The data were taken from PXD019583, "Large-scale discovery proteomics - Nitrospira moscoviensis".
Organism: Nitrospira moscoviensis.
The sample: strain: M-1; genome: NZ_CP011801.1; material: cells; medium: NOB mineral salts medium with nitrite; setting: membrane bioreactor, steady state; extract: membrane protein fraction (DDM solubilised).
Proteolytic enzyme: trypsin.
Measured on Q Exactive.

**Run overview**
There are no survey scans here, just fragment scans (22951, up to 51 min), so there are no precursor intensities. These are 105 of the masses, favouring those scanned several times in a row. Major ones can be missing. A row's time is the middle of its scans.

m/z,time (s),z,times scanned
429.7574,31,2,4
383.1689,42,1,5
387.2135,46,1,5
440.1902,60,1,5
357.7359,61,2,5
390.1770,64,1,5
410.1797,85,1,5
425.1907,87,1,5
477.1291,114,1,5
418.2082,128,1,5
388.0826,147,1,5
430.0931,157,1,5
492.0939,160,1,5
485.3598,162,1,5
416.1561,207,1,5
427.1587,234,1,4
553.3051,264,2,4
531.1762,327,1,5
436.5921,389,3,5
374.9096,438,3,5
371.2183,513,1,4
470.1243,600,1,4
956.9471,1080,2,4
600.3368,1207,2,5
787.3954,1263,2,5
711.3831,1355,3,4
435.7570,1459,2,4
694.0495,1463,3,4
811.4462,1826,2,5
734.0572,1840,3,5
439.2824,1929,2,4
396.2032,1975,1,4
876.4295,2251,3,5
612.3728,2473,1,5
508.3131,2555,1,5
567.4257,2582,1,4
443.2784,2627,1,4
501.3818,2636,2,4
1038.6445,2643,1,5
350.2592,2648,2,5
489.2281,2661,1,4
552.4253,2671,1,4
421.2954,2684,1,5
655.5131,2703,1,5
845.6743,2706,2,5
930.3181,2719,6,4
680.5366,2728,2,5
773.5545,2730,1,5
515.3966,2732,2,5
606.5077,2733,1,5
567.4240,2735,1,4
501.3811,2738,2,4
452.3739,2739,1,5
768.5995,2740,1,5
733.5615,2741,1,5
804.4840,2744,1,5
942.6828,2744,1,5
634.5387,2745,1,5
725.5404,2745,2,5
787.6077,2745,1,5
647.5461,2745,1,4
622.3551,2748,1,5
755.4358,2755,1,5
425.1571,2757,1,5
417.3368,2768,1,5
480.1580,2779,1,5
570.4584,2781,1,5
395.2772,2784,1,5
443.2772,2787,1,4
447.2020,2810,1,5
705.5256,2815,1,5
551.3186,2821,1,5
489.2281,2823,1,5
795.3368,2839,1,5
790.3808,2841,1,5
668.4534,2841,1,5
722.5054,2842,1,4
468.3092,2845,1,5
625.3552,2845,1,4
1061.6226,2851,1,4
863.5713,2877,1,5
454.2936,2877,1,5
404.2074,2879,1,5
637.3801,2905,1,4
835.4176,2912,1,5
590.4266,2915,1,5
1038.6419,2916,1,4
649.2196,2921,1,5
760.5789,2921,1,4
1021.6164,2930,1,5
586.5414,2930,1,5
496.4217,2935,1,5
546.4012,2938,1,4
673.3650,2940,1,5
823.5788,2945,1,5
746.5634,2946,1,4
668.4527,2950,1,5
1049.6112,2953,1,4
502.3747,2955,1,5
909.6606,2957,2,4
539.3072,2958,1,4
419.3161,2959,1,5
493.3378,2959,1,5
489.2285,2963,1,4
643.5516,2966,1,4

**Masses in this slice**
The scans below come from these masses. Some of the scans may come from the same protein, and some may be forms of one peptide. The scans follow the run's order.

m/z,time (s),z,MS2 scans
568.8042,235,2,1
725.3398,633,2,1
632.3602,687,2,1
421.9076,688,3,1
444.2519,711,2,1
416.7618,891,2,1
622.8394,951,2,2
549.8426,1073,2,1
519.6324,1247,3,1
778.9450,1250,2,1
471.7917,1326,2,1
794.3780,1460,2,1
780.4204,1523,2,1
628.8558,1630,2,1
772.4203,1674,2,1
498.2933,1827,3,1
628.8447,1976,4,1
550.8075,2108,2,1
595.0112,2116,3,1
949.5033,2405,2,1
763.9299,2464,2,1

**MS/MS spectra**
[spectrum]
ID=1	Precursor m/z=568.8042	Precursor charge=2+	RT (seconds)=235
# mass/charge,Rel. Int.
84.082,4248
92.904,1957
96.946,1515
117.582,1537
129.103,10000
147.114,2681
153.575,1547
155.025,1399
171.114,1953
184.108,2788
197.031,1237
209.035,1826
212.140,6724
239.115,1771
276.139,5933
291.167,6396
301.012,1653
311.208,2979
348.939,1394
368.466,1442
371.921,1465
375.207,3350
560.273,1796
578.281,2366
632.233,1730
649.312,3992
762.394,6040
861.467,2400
Assignments:
ion	m/z
y(1)	147.11
y(3)	291.17
y(6)	578.28
y(7)	649.31
y(8)	762.39
y(9)	861.47
b(2)	276.14
b(3)	375.21
y(1)-H2O	129.10
y(6)-H2O	560.27
b(2)-CH4SO	212.14
b(3)-CH4SO	311.21
immonium K-NH3	84.08
Possible sequences: {"M[Oxidation]KVLAATDGSK": "99%"}
Protein: Putative Universal stress protein UspA (NITMOv2_3819, A0A0K2GH77)

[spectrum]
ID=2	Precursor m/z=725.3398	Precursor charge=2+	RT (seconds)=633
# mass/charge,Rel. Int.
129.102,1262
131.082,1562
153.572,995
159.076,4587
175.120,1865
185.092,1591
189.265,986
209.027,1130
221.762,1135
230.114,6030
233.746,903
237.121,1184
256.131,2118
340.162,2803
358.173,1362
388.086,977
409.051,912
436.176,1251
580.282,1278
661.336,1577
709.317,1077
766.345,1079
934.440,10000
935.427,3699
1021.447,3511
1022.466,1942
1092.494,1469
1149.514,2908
Assignments:
ion	m/z
y(1)	175.12
y(4)	580.28
y(5)	709.32
y(6)	766.35
y(8)	934.44
y(10)	1092.49
y(11)	1149.51
b(2)	159.08
b(3)	230.11
b(5)	358.17
b(5)-H2O	340.16
a(2)	131.08
int(SP)	185.09
int(ASP)	256.13
Possible sequences: {"SAAAGASPAGENYQR": "99%"}
Protein: Uncharacterized protein (NITMOv2_0736, A0A0K2G984)

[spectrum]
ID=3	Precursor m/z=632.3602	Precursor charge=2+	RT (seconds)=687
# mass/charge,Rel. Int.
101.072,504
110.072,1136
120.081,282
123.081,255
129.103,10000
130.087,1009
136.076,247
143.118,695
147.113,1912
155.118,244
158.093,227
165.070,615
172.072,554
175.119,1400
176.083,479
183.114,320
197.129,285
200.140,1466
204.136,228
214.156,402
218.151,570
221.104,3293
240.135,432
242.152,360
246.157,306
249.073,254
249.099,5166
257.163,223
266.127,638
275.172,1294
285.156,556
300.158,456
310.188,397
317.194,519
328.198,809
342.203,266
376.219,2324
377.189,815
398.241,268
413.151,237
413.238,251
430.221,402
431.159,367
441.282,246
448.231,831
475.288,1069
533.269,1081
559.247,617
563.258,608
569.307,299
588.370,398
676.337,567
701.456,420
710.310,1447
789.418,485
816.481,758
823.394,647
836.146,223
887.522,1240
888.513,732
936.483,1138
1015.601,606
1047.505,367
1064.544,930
Assignments:
ion	m/z
y(1)	147.11
y(2)	218.15
y(3)	275.17
y(4)	376.22
y(5)	475.29
y(6)	588.37
y(7)	701.46
y(8)	816.48
y(9)	887.52
b(2)	249.10
b(3)	377.19
b(4)	448.23
b(5)	563.26
b(6)	676.34
b(7)	789.42
y(1)-H2O	129.10
y(1)-NH3	130.09
y(2)-H2O	200.14
y(3)-H2O	257.16
b(4)-H2O	430.22
a(2)	221.10
int(ADL)	300.16
int(DLI)	342.20
int(ADLI)	413.24
immonium Q	101.07
immonium H	110.07
Possible sequences: {"[Gln->pyro-Glu]-QHKADLIVTGAK": "99%"}
Protein: Putative Universal stress protein UspA (NITMOv2_3819, A0A0K2GH77)

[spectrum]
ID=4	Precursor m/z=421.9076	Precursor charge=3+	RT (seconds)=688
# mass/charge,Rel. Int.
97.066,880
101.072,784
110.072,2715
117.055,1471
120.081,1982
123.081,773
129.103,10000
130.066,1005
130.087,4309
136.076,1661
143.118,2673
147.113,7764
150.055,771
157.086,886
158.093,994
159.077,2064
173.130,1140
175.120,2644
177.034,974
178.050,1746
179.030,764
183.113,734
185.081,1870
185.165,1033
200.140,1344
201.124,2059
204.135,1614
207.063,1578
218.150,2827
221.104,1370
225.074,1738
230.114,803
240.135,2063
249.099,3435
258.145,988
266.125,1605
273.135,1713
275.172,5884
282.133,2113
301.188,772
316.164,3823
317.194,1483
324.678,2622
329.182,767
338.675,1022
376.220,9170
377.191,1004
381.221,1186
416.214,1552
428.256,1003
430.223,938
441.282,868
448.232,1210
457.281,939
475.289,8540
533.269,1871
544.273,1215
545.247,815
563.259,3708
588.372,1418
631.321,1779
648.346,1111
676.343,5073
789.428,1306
The same neutral mass as scan 3, at another charge and at about the same time. The peaks in common include scan 3's b(6), b(7), y(1), y(2), y(3), y(4), y(5) and y(6).
Assignments:
ion	m/z
y(1)	147.11
y(2)	218.15
y(3)	275.17
y(4)	376.22
y(5)	475.29
y(6)	588.37
b(2)	249.10
b(3)	377.19
b(4)	448.23
b(5)	563.26
b(5) 2+	282.13
b(6)	676.34
b(6) 2+	338.68
b(7)	789.43
y(1)-H2O	129.10
y(1)-NH3	130.09
y(2)-H2O	200.14
y(2)-NH3	201.12
y(3)-NH3	258.15
y(5)-H2O	457.28
b(4)-H2O	430.22
b(5)-H2O	545.25
a(2)	221.10
a(6)	648.35
int(TG)	159.08
int(TGA)	230.11
int(VTGA)	329.18
immonium Q	101.07
immonium H	110.07
Possible sequences: {"[Gln->pyro-Glu]-QHKADLIVTGAK": "99%"}
Protein: Putative Universal stress protein UspA (NITMOv2_3819, A0A0K2GH77)

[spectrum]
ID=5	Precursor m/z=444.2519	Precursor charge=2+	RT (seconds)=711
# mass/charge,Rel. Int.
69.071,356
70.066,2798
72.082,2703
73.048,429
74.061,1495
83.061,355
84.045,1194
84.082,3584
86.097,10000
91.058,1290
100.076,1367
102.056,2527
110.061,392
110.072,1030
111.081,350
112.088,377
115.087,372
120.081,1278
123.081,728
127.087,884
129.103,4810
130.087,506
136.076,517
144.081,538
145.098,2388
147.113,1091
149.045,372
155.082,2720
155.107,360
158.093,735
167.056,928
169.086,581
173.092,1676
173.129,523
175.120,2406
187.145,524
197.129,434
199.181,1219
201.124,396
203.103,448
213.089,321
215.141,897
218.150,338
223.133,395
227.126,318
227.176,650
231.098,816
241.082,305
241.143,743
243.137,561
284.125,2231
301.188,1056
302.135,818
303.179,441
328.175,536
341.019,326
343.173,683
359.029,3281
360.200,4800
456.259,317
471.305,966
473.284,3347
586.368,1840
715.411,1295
Assignments:
ion	m/z
y(1)	175.12
y(3)	303.18
y(4)	360.20
y(5)	473.28
y(6)	586.37
y(7)	715.41
b(2)	173.09
b(3)	302.14
y(1)-NH3	158.09
y(4)-NH3	343.17
y(5)-NH3	456.26
b(2)-H2O	155.08
b(3)-H2O	284.13
a(2)	145.10
int(LL-CO)	199.18
int(TE-CO)	203.10
int(TE-H2O)	213.09
int(LL)	227.18
int(TE)	231.10
immonium T	74.06
immonium E-H2O	84.05
immonium L/I	86.10
immonium E	102.06
immonium R-NH3	112.09
Possible sequences: {"ATELLGGAR": "99%"}
Protein: Fumarate hydratase class II (fumC, A0A0K2GC26)

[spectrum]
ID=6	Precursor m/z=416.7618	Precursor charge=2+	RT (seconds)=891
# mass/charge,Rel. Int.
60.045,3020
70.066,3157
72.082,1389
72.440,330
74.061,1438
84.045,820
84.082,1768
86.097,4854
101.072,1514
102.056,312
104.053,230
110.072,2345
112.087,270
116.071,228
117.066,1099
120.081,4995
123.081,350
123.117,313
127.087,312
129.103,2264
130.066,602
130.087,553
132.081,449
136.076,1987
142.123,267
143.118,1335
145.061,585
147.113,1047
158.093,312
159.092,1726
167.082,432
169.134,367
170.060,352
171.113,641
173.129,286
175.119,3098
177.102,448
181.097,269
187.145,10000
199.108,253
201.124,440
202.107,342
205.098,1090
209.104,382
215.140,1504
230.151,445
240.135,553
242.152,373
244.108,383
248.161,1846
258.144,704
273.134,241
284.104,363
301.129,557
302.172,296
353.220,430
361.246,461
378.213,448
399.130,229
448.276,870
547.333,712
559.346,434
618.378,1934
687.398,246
Assignments:
ion	m/z
y(1)	147.11
y(2)	248.16
y(3)	361.25
y(4)	448.28
y(6)	618.38
b(2)	215.14
y(1)-H2O	129.10
y(1)-NH3	130.09
y(2)-H2O	230.15
a(1)	74.06
a(2)	187.15
int(AVS-H2O)	240.14
int(AVS)	258.14
int(SLT)	302.17
immonium S	60.05
immonium V	72.08
immonium K-NH3	84.08
immonium L/I	86.10
Possible sequences: {"TLAVSLTK": "98%"}
Protein: Fumarate hydratase class II (fumC, A0A0K2GC26)

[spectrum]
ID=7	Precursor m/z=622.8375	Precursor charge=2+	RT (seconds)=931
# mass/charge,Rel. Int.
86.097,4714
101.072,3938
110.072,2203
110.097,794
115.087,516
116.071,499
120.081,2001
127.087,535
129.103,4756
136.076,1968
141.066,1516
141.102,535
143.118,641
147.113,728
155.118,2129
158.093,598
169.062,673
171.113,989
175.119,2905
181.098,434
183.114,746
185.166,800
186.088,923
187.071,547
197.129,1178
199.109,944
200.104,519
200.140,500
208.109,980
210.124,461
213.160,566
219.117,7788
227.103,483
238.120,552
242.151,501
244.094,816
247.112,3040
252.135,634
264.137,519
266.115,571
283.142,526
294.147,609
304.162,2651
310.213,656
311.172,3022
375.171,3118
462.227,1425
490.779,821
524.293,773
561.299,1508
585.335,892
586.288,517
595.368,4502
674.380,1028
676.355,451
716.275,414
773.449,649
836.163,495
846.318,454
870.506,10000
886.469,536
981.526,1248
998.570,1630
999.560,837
Assignments:
ion	m/z
y(1)	175.12
y(2)	304.16
y(4)	462.23
y(5)	561.30
y(6)	674.38
y(7)	773.45
y(8)	870.51
y(9)	998.57
b(2)	247.11
b(3)	375.17
y(1)-NH3	158.09
y(9)-H2O 2+	490.78
b(2)-CH4SO	183.11
b(3)-CH4SO	311.17
a(2)	219.12
int(VI-CO)	185.17
int(PV)	197.13
int(VI)	213.16
int(PVI)	310.21
immonium L/I	86.10
immonium Q	101.07
Possible sequences: {"M[Oxidation]VQPVIVGTER": "99%"}
Protein: Putative Universal stress protein UspA (NITMOv2_3819, A0A0K2GH77)

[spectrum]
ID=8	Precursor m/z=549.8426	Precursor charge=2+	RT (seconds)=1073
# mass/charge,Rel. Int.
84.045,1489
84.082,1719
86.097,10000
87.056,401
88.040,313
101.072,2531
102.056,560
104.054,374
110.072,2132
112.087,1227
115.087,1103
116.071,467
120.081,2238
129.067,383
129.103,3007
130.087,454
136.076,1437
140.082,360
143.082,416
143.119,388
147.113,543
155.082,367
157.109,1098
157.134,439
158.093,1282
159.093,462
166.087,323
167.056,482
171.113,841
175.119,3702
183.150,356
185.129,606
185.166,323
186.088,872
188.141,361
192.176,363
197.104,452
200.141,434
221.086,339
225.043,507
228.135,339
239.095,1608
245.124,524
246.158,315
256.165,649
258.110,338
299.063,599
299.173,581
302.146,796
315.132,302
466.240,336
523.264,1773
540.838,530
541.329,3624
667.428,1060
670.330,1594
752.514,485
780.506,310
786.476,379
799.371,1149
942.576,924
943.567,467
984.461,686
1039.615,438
Assignments:
ion	m/z
y(1)	175.12
y(8)	786.48
y(10)	942.58
b(7)	667.43
b(8)	780.51
y(1)-H2O	157.11
y(1)-NH3	158.09
y(2)-NH3	245.12
y(3)-NH3	302.15
b(2)-NH3	197.10
a(8)	752.51
p-H2O 2+	540.84
p-NH3 2+	541.33
immonium L/I	86.10
immonium R-NH3	112.09
Possible sequences: {"RGVGLLAIGSR": "99%"}
Protein: Putative Universal stress protein UspA (NITMOv2_3819, A0A0K2GH77)
Likely co-fragmented peptide: LGQEFGGYAR/2 at m/z 549.27, with b(2) 171.11, y(2) 246.16, b(3) 299.17, y(4) 466.24, y(5) 523.26, y(6) 670.33, y(7) 799.37, y(9) 984.46

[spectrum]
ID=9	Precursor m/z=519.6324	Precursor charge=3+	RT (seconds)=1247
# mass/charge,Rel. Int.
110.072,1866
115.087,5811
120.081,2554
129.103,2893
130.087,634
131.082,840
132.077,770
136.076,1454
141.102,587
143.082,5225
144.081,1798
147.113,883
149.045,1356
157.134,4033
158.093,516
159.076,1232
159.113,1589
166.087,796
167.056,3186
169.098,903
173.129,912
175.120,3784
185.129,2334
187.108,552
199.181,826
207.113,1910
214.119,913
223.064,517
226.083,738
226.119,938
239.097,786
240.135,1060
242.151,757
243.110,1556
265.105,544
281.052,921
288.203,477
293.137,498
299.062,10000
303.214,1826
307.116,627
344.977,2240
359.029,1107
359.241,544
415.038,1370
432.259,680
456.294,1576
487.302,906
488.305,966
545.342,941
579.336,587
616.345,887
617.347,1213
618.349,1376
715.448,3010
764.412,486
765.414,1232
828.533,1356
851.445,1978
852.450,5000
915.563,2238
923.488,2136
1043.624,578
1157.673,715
Assignments:
ion	m/z
y(1)	175.12
y(2)	303.21
y(3)	432.26
y(4)	545.34
y(6)	715.45
y(7)	828.53
y(8)	915.56
y(9)	1043.62
y(10)	1157.67
y(10) 2+	579.34
b(2)	143.08
b(3)	214.12
y(1)-NH3	158.09
a(2)	115.09
Possible sequences: {"AAASVNQSLGLLEKR": "99%"}
Protein: Fumarate hydratase class II (fumC, A0A0K2GC26)

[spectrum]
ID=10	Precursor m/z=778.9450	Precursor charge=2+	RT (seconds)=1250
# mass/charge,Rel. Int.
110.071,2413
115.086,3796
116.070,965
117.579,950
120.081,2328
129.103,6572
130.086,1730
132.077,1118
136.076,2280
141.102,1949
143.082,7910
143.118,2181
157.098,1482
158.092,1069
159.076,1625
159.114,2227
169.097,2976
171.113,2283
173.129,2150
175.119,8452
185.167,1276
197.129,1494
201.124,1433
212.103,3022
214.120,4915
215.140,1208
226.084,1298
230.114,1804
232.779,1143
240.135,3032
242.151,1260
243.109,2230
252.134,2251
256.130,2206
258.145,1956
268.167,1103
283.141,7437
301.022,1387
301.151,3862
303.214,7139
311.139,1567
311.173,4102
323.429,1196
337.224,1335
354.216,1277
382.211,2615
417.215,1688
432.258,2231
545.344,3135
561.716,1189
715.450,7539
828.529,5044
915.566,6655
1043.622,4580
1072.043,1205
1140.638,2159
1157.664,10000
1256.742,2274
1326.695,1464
The same neutral mass as scan 9, at another charge and at about the same time. Recurring here: that scan's y(2), y(3), y(4), y(6), y(7), y(8), y(9) and y(10).
Assignments:
ion	m/z
y(1)	175.12
y(2)	303.21
y(3)	432.26
y(4)	545.34
y(6)	715.45
y(7)	828.53
y(8)	915.57
y(9)	1043.62
y(10)	1157.66
y(11)	1256.74
b(2)	143.08
b(3)	214.12
b(4)	301.15
y(1)-NH3	158.09
y(10)-NH3	1140.64
b(4)-H2O	283.14
b(5)-H2O	382.21
a(2)	115.09
int(LG-CO)	143.12
int(AS)	159.08
int(LG)	171.11
int(SL-CO)	173.13
int(SL)	201.12
int(AAS-H2O)	212.10
int(AAS)	230.11
int(EK-H2O)	240.14
int(NQ)	243.11
int(EK)	258.15
Possible sequences: {"AAASVNQSLGLLEKR": "99%"}
Protein: Fumarate hydratase class II (fumC, A0A0K2GC26)

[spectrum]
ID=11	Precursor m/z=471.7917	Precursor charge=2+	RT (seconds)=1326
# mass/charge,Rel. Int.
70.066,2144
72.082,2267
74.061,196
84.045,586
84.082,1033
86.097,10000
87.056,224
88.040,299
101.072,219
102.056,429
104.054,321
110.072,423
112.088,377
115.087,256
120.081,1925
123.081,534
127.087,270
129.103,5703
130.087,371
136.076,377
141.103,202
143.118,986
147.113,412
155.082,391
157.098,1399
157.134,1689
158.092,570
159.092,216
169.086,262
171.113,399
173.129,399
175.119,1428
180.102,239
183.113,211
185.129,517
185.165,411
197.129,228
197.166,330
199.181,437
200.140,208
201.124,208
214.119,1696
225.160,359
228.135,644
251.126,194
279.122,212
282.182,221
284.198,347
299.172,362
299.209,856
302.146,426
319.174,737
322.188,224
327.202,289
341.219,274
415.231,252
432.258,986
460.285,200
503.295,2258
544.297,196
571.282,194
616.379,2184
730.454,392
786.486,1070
Assignments:
ion	m/z
y(1)	175.12
y(3)	319.17
y(4)	432.26
y(5)	503.30
y(6)	616.38
y(8)	786.49
b(2)	157.10
b(3)	214.12
b(4)	327.20
y(1)-NH3	158.09
y(3)-NH3	302.15
y(4)-NH3	415.23
a(2)	129.10
a(4)	299.21
int(GL-CO)	143.12
int(LA-CO)	157.13
int(GL)	171.11
int(LA)	185.13
int(GLL)	284.20
immonium V	72.08
immonium L/I	86.10
immonium R-NH3	112.09
Possible sequences: {"GVGLLAIGSR": "99%"}
Protein: Putative Universal stress protein UspA (NITMOv2_3819, A0A0K2GH77)

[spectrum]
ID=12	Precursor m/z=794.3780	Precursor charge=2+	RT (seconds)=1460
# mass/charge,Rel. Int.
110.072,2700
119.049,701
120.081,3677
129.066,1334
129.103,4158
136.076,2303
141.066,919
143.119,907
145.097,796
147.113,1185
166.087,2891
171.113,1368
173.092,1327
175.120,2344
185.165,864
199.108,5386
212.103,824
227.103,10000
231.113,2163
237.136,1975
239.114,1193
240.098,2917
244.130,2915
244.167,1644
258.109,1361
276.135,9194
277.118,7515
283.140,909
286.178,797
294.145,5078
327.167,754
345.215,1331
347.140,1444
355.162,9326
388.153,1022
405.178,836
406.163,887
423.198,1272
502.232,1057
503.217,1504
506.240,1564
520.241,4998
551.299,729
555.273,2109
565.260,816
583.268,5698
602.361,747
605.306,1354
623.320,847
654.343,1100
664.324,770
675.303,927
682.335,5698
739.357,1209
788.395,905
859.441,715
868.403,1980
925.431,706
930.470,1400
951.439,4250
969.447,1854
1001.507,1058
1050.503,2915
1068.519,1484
Assignments: no assignments
Possible sequences: no confident match

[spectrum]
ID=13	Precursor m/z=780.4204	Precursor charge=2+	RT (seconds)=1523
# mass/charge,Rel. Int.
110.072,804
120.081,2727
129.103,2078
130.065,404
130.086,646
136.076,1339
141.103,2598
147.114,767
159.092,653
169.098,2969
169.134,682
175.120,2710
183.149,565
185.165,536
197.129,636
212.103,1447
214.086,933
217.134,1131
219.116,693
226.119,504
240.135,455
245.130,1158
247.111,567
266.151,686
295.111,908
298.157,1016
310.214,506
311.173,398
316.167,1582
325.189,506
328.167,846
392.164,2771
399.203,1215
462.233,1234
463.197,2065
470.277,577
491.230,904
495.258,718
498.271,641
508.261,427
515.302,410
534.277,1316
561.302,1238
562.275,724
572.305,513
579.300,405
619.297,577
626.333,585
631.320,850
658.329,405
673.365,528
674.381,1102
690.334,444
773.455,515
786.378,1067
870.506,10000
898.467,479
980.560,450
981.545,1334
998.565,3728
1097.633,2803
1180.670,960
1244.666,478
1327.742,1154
Against scan 7, this peptide measures about 315.17 Da heavier. The peaks in common include scan 7's y(1), y(4), y(5), y(6), y(7), y(8) and y(9). Moved by the same mass: scan 7's b(2) to 562.28 (b(5) here), b(3) to 690.33 (b(6) here).
Assignments:
ion	m/z
y(1)	175.12
y(4)	462.23
y(5)	561.30
y(6)	674.38
y(7)	773.46
y(8)	870.51
y(9)	998.57
y(10)	1097.63
y(11)	1244.67
b(2)	169.10
b(3)	316.17
b(4)	463.20
b(5)	562.28
b(6)	690.33
y(9)-H2O	980.56
y(9)-NH3	981.55
y(11)-CH4SO	1180.67
y(12)-CH4SO	1327.74
b(3)-H2O	298.16
b(4)-CH4SO	399.20
b(5)-CH4SO	498.27
b(6)-CH4SO	626.33
a(2)	141.10
a(5)	534.28
int(PV-CO)	169.13
int(PV)	197.13
int(PF-CO)	217.13
int(M[Oxidation]V-CO)	219.12
int(QP)	226.12
int(PF)	245.13
int(M[Oxidation]V)	247.11
int(FM[Oxidation])	295.11
int(PVI)	310.21
int(VQP)	325.19
int(PFM[Oxidation])	392.16
int(PFM[Oxidation]VQ)	619.30
immonium F	120.08
Possible sequences: {"APFM[Oxidation]VQPVIVGTER": "99%"}
Protein: Putative Universal stress protein UspA (NITMOv2_3819, A0A0K2GH77)

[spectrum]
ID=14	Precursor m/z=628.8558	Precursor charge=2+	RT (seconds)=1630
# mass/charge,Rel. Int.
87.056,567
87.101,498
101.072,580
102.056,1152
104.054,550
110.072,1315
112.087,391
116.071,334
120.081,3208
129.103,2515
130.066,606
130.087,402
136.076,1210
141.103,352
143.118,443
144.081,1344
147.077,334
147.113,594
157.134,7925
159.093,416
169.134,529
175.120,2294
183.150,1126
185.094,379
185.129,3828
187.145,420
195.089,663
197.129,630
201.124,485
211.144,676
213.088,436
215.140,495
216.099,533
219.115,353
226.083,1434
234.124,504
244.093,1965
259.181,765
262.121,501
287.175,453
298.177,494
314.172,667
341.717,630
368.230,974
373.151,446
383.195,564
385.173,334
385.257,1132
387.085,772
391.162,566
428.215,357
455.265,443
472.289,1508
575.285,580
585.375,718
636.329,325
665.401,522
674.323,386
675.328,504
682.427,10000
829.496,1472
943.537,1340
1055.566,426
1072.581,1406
Assignments:
ion	m/z
y(1)	175.12
y(3)	385.26
y(4)	472.29
y(5)	585.38
y(6)	682.43
y(6) 2+	341.72
y(7)	829.50
y(8)	943.54
y(9)	1072.58
b(2)	185.13
b(3)	314.17
b(4)	428.22
b(5)	575.29
y(3)-NH3	368.23
y(4)-NH3	455.27
y(6)-NH3	665.40
a(2)	157.13
int(PI-CO)	183.15
int(SP)	185.09
int(IS)	201.12
int(PI)	211.14
int(EN-CO)	216.10
int(EN-H2O)	226.08
int(NF-CO)	234.12
int(EN)	244.09
int(NF)	262.12
int(PIS)	298.18
int(ENF-H2O)	373.15
int(ENF)	391.16
immonium N	87.06
immonium E	102.06
immonium R-NH3	112.09
immonium F	120.08
Possible sequences: {"AIENFPISPLR": "99%"}
Protein: Fumarate hydratase class II (fumC, A0A0K2GC26)

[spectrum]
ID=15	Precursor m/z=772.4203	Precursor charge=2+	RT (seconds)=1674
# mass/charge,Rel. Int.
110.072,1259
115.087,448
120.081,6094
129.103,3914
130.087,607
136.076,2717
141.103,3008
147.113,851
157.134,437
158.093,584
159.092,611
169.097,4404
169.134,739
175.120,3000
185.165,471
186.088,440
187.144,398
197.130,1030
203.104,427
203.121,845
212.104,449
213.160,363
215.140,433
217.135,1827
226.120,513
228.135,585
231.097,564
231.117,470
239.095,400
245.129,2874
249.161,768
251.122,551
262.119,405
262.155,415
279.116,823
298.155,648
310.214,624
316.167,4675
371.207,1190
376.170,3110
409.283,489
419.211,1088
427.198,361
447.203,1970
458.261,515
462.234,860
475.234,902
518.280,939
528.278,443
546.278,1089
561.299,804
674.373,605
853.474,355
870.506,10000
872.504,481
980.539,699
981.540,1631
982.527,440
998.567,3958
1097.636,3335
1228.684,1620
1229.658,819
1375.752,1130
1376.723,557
Relative to scan 13, this peptide measures about 16.00 Da lighter. The peaks in common include scan 13's b(3), y(1), y(4), y(5), y(6), y(8), y(9) and y(10). Moved by the same mass: that scan's b(4) to 447.20, b(5) to 546.28, y(11) to 1228.68.
Assignments:
ion	m/z
y(1)	175.12
y(4)	462.23
y(5)	561.30
y(6)	674.37
y(8)	870.51
y(9)	998.57
y(10)	1097.64
y(11)	1228.68
y(12)	1375.75
b(2)	169.10
b(3)	316.17
b(4)	447.20
b(5)	546.28
y(1)-NH3	158.09
y(8)-NH3	853.47
y(9)-H2O	980.54
y(9)-NH3	981.54
b(3)-H2O	298.16
a(2)	141.10
a(4)	419.21
a(5)	518.28
int(PV-CO)	169.13
int(VI-CO)	185.17
int(PV)	197.13
int(TE-CO)	203.10
int(MV-CO)	203.12
int(VI)	213.16
int(PF-CO)	217.14
int(QP)	226.12
int(VQ)	228.14
int(TE)	231.10
int(MV)	231.12
int(PF)	245.13
int(FM-CO)	251.12
int(FM)	279.12
int(PVI)	310.21
int(PFM)	376.17
int(PVIV)	409.28
immonium F	120.08
Possible sequences: {"APFMVQPVIVGTER": "99%"}
Protein: Putative Universal stress protein UspA (NITMOv2_3819, A0A0K2GH77)

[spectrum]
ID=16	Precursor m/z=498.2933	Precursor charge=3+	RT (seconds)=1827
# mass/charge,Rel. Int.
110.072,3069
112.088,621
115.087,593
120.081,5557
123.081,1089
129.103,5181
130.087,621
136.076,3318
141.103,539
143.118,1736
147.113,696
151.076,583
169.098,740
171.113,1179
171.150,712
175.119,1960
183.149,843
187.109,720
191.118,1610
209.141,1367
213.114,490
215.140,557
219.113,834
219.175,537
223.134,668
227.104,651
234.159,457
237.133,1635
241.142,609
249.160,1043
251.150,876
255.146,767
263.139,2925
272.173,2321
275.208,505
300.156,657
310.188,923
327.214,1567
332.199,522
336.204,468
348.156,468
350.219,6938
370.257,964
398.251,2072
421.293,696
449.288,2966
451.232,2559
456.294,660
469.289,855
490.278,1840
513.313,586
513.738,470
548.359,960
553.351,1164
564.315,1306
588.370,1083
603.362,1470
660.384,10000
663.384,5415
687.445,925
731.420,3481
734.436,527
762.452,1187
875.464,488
Assignments:
ion	m/z
y(2)	263.14
y(4)	490.28
y(5)	603.36
y(6)	660.38
y(7)	731.42
b(3)	350.22
b(4)	449.29
b(5)	548.36
b(6)	663.38
b(6) 2+	332.20
b(7)	762.45
a(4)	421.29
int(AP-CO)	141.10
int(VA-CO)	143.12
int(AP)	169.10
int(VA)	171.11
int(HV-CO)	209.14
int(HV)	237.13
int(LH)	251.15
int(GLR)	327.21
int(HVV)	336.20
int(AGLR)	398.25
int(HVVD)	451.23
immonium H	110.07
immonium R-NH3	112.09
immonium F	120.08
Possible sequences: {"VLHVVDVAGLRAPF": "99%"}
Protein: Putative Universal stress protein UspA (NITMOv2_3819, A0A0K2GH77)

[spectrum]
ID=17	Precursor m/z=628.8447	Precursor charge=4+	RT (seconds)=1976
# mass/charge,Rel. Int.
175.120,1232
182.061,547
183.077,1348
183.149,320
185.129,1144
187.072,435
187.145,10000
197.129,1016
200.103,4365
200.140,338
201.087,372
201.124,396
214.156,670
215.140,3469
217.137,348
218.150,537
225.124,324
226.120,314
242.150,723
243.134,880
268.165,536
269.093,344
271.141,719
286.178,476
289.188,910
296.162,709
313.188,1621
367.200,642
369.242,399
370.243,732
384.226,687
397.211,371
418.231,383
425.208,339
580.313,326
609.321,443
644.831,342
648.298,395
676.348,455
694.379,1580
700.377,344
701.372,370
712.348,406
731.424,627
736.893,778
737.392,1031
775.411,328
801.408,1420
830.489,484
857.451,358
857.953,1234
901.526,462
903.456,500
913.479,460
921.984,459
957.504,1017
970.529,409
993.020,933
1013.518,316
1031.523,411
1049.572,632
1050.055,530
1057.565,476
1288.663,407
Assignments:
ion	m/z
y(2)	218.15
y(3)	289.19
y(4)	418.23
y(8)	903.46
y(9)	1031.52
y(10) 2+	580.31
y(11)	1288.66
y(11) 2+	644.83
y(12) 2+	701.37
y(13) 2+	736.89
y(14) 2+	801.41
y(15) 2+	857.95
y(16) 2+	921.98
y(17) 2+	957.50
y(18) 2+	993.02
y(19) 2+	1049.57
b(2)	215.14
b(3)	286.18
y(2)-H2O	200.14
y(2)-NH3	201.12
y(9)-H2O	1013.52
y(16)-NH3 2+	913.48
b(2)-H2O	197.13
b(3)-H2O	268.17
b(4)-NH3	397.21
a(2)	187.15
int(EA-H2O)	183.08
int(LA)	185.13
int(AQ)	200.10
int(EA)	201.09
int(QL-CO)	214.16
int(LE-H2O)	225.12
int(QL)	242.15
int(LE)	243.13
int(AAQ)	271.14
int(LAQ)	313.19
int(AQLA)	384.23
y(13) 2+ M+1	737.39
Possible sequences: {"TLAQLAAQLEAIEKQRAEEEAAK at M+1": "98%"}
Protein: Uncharacterized protein (NITMOv2_0736, A0A0K2G984)

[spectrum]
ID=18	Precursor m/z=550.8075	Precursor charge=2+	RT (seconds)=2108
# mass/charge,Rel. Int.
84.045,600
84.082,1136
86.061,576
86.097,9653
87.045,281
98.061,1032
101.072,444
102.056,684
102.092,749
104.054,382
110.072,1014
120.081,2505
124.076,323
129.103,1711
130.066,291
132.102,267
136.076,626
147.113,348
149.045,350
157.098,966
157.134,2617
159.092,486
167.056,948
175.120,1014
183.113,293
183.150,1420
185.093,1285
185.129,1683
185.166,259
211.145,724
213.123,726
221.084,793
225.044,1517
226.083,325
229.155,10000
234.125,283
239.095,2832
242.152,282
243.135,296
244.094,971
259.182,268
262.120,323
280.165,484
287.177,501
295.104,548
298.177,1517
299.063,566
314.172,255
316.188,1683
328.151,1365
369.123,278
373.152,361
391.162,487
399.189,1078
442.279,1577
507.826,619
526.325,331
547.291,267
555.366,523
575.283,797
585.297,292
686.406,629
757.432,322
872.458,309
Against scan 14, the neutral mass is about 156.10 Da lighter. Shared peaks include that scan's b(2), b(3) and b(5). Shifted by that mass: scan 14's y(3) to 229.16 (y(2) here), y(4) to 316.19 (y(3) here), y(6) to 526.33 (y(5) here).
Assignments:
ion	m/z
y(1)	132.10
y(2)	229.16
y(3)	316.19
y(5)	526.33
b(2)	185.13
b(3)	314.17
b(5)	575.28
b(8)	872.46
y(2)-H2O	211.15
y(3)-H2O	298.18
a(2)	157.13
a(5)	547.29
int(SP-CO)	157.10
int(SP)	185.09
int(EN-H2O)	226.08
int(NF-CO)	234.13
int(IE)	243.14
int(EN)	244.09
int(NF)	262.12
int(ENF-H2O)	373.15
int(ENF)	391.16
immonium E-H2O	84.05
immonium L/I	86.10
immonium E	102.06
immonium F	120.08
Possible sequences: {"AIENFPISPL": "99%"}
Protein: Fumarate hydratase class II (fumC, A0A0K2GC26)

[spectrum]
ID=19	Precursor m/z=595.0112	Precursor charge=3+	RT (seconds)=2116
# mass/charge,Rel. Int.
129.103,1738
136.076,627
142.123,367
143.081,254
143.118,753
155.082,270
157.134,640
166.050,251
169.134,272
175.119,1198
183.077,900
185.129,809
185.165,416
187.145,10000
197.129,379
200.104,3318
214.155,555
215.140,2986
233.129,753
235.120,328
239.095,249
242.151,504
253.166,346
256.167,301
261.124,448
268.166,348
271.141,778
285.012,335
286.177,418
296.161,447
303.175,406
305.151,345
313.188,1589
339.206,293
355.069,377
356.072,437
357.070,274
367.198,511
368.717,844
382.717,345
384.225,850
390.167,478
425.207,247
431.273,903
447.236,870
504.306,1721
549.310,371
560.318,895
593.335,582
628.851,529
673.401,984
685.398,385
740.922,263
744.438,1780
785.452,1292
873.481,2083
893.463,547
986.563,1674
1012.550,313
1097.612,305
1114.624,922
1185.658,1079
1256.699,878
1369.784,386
Assignments:
ion	m/z
y(1)	175.12
y(2)	303.18
y(3)	431.27
y(4)	560.32
y(5)	673.40
y(6)	744.44
y(7)	873.48
y(8)	986.56
y(9)	1114.62
y(10)	1185.66
y(10) 2+	593.34
y(11)	1256.70
y(11) 2+	628.85
y(12)	1369.78
y(12) 2+	685.40
b(2)	215.14
b(3)	286.18
b(14) 2+	740.92
b(2)-H2O	197.13
b(3)-H2O	268.17
a(2)	187.15
int(AA)	143.08
int(LA-CO)	157.13
int(LA)	185.13
int(AQ)	200.10
int(QL-CO)	214.16
int(QL)	242.15
int(LAA)	256.17
int(AAQ)	271.14
int(LAQ)	313.19
int(AQLA)	384.23
Possible sequences: {"TLAQLAAQLEAIEKQR": "99%"}
Protein: Uncharacterized protein (NITMOv2_0736, A0A0K2G984)

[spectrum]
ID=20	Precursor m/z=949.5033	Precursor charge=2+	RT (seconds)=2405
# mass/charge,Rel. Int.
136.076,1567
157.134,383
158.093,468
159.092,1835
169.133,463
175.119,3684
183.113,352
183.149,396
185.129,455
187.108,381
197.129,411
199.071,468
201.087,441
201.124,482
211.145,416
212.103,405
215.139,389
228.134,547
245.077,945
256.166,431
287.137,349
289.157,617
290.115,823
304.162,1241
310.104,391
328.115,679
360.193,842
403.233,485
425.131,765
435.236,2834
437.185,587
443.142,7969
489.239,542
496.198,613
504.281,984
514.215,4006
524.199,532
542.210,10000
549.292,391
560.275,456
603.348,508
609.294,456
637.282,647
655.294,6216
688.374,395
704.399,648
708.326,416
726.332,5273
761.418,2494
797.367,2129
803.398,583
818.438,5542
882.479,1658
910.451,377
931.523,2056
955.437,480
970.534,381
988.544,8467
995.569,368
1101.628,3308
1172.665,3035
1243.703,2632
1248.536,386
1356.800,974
Assignments:
ion	m/z
y(1)	175.12
y(2)	304.16
y(3)	403.23
y(4)	504.28
y(5)	603.35
y(6)	704.40
y(7)	761.42
y(8)	818.44
y(9)	931.52
y(10)	988.54
y(11)	1101.63
y(12)	1172.67
y(13)	1243.70
y(14)	1356.80
b(2)	199.07
b(3)	328.12
b(4)	443.14
b(5)	542.21
b(6)	655.29
b(7)	726.33
b(8)	797.37
b(9)	910.45
y(1)-NH3	158.09
y(2)-NH3	287.14
y(10)-H2O	970.53
b(3)-H2O	310.10
b(4)-H2O	425.13
b(5)-H2O	524.20
b(6)-H2O	637.28
b(7)-H2O	708.33
a(5)	514.22
int(LA-CO)	157.13
int(TV-H2O)	183.11
int(LA)	185.13
int(TV)	201.12
int(GLG)	228.13
int(ED)	245.08
int(LAA)	256.17
Possible sequences: {"[Gln->pyro-Glu]-QSEDVLAALGLGGTVTVER": "99%"}
Protein: Putative Universal stress protein UspA (NITMOv2_3819, A0A0K2GH77)

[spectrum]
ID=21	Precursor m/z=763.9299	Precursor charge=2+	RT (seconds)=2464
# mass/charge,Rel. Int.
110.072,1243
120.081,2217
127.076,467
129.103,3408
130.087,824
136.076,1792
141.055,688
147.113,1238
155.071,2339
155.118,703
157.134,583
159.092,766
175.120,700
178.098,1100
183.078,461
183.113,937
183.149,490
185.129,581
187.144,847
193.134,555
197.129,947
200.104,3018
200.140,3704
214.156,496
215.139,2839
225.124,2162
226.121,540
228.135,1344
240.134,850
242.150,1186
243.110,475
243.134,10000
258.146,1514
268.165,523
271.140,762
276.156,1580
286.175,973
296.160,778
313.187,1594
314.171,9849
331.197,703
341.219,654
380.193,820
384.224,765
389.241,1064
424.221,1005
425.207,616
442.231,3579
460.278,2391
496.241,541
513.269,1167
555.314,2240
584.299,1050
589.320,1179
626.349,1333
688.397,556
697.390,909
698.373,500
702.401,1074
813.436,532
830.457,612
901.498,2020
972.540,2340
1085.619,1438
Assignments:
ion	m/z
y(1)	147.11
y(2)	276.16
y(3)	389.24
y(4)	460.28
y(5)	589.32
y(6)	702.40
y(7)	830.46
y(8)	901.50
y(9)	972.54
y(10)	1085.62
b(2)	243.13
b(3)	314.17
b(4)	442.23
b(5)	555.31
b(6)	626.35
b(7)	697.39
y(1)-H2O	129.10
y(1)-NH3	130.09
y(2)-H2O	258.15
y(7)-NH3	813.44
b(2)-H2O	225.12
b(3)-H2O	296.16
b(4)-H2O	424.22
b(4)-NH3	425.21
a(2)	215.14
a(3)	286.18
int(LA-CO)	157.13
int(LA)	185.13
int(AQ)	200.10
int(QL-CO)	214.16
int(QL)	242.15
int(AAQ)	271.14
int(LAQ)	313.19
int(AQLA)	384.22
Possible sequences: {"[Formyl]-TLAQLAAQLEAIEK": "85%"}
Protein: Uncharacterized protein (NITMOv2_0736, A0A0K2G984)

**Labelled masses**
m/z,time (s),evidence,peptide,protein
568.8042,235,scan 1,M[Oxidation]KVLAATDGSK,Putative Universal stress protein UspA (A0A0K2GH77)
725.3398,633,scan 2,SAAAGASPAGENYQR,Uncharacterized protein (A0A0K2G984)
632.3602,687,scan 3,[Gln->pyro-Glu]-QHKADLIVTGAK,Putative Universal stress protein UspA (A0A0K2GH77)
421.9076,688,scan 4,[Gln->pyro-Glu]-QHKADLIVTGAK,Putative Universal stress protein UspA (A0A0K2GH77)
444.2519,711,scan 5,ATELLGGAR,fumC
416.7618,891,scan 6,TLAVSLTK,fumC
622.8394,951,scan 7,M[Oxidation]VQPVIVGTER,Putative Universal stress protein UspA (A0A0K2GH77)
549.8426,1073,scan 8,RGVGLLAIGSR,Putative Universal stress protein UspA (A0A0K2GH77)
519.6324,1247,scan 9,AAASVNQSLGLLEKR,fumC
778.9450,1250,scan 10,AAASVNQSLGLLEKR,fumC
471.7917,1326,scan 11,GVGLLAIGSR,Putative Universal stress protein UspA (A0A0K2GH77)
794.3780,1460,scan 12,unlabelled,-
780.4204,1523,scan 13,APFM[Oxidation]VQPVIVGTER,Putative Universal stress protein UspA (A0A0K2GH77)
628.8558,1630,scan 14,AIENFPISPLR,fumC
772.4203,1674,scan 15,APFMVQPVIVGTER,Putative Universal stress protein UspA (A0A0K2GH77)
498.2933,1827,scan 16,VLHVVDVAGLRAPF,Putative Universal stress protein UspA (A0A0K2GH77)
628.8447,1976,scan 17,TLAQLAAQLEAIEKQRAEEEAAK at M+1,Uncharacterized protein (A0A0K2G984)
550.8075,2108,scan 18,AIENFPISPL,fumC
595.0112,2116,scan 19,TLAQLAAQLEAIEKQR,Uncharacterized protein (A0A0K2G984)
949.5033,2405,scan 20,[Gln->pyro-Glu]-QSEDVLAALGLGGTVTVER,Putative Universal stress protein UspA (A0A0K2GH77)
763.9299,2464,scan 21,[Formyl]-TLAQLAAQLEAIEK,Uncharacterized protein (A0A0K2G984)

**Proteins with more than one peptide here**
- Scans 1, 3, 4, 7, 8, 11, 13, 15, 16 and 20: 8 peptides of Putative Universal stress protein UspA (NITMOv2_3819, A0A0K2GH77). These scans cover residues 1-11, 33-57, 76-94, 107-117 and 245-256 of its 285 residues.
- Scans 2, 17, 19 and 21: 4 peptides of Uncharacterized protein (NITMOv2_0736, A0A0K2G984). These scans cover residues 200-214 and 284-306 of its 323 residues.
- Scans 5, 6, 9, 10, 14 and 18: 5 peptides of Fumarate hydratase class II (fumC, A0A0K2GC26). These scans cover residues 44-54, 69-83, 129-137 and 297-304 of its 485 residues.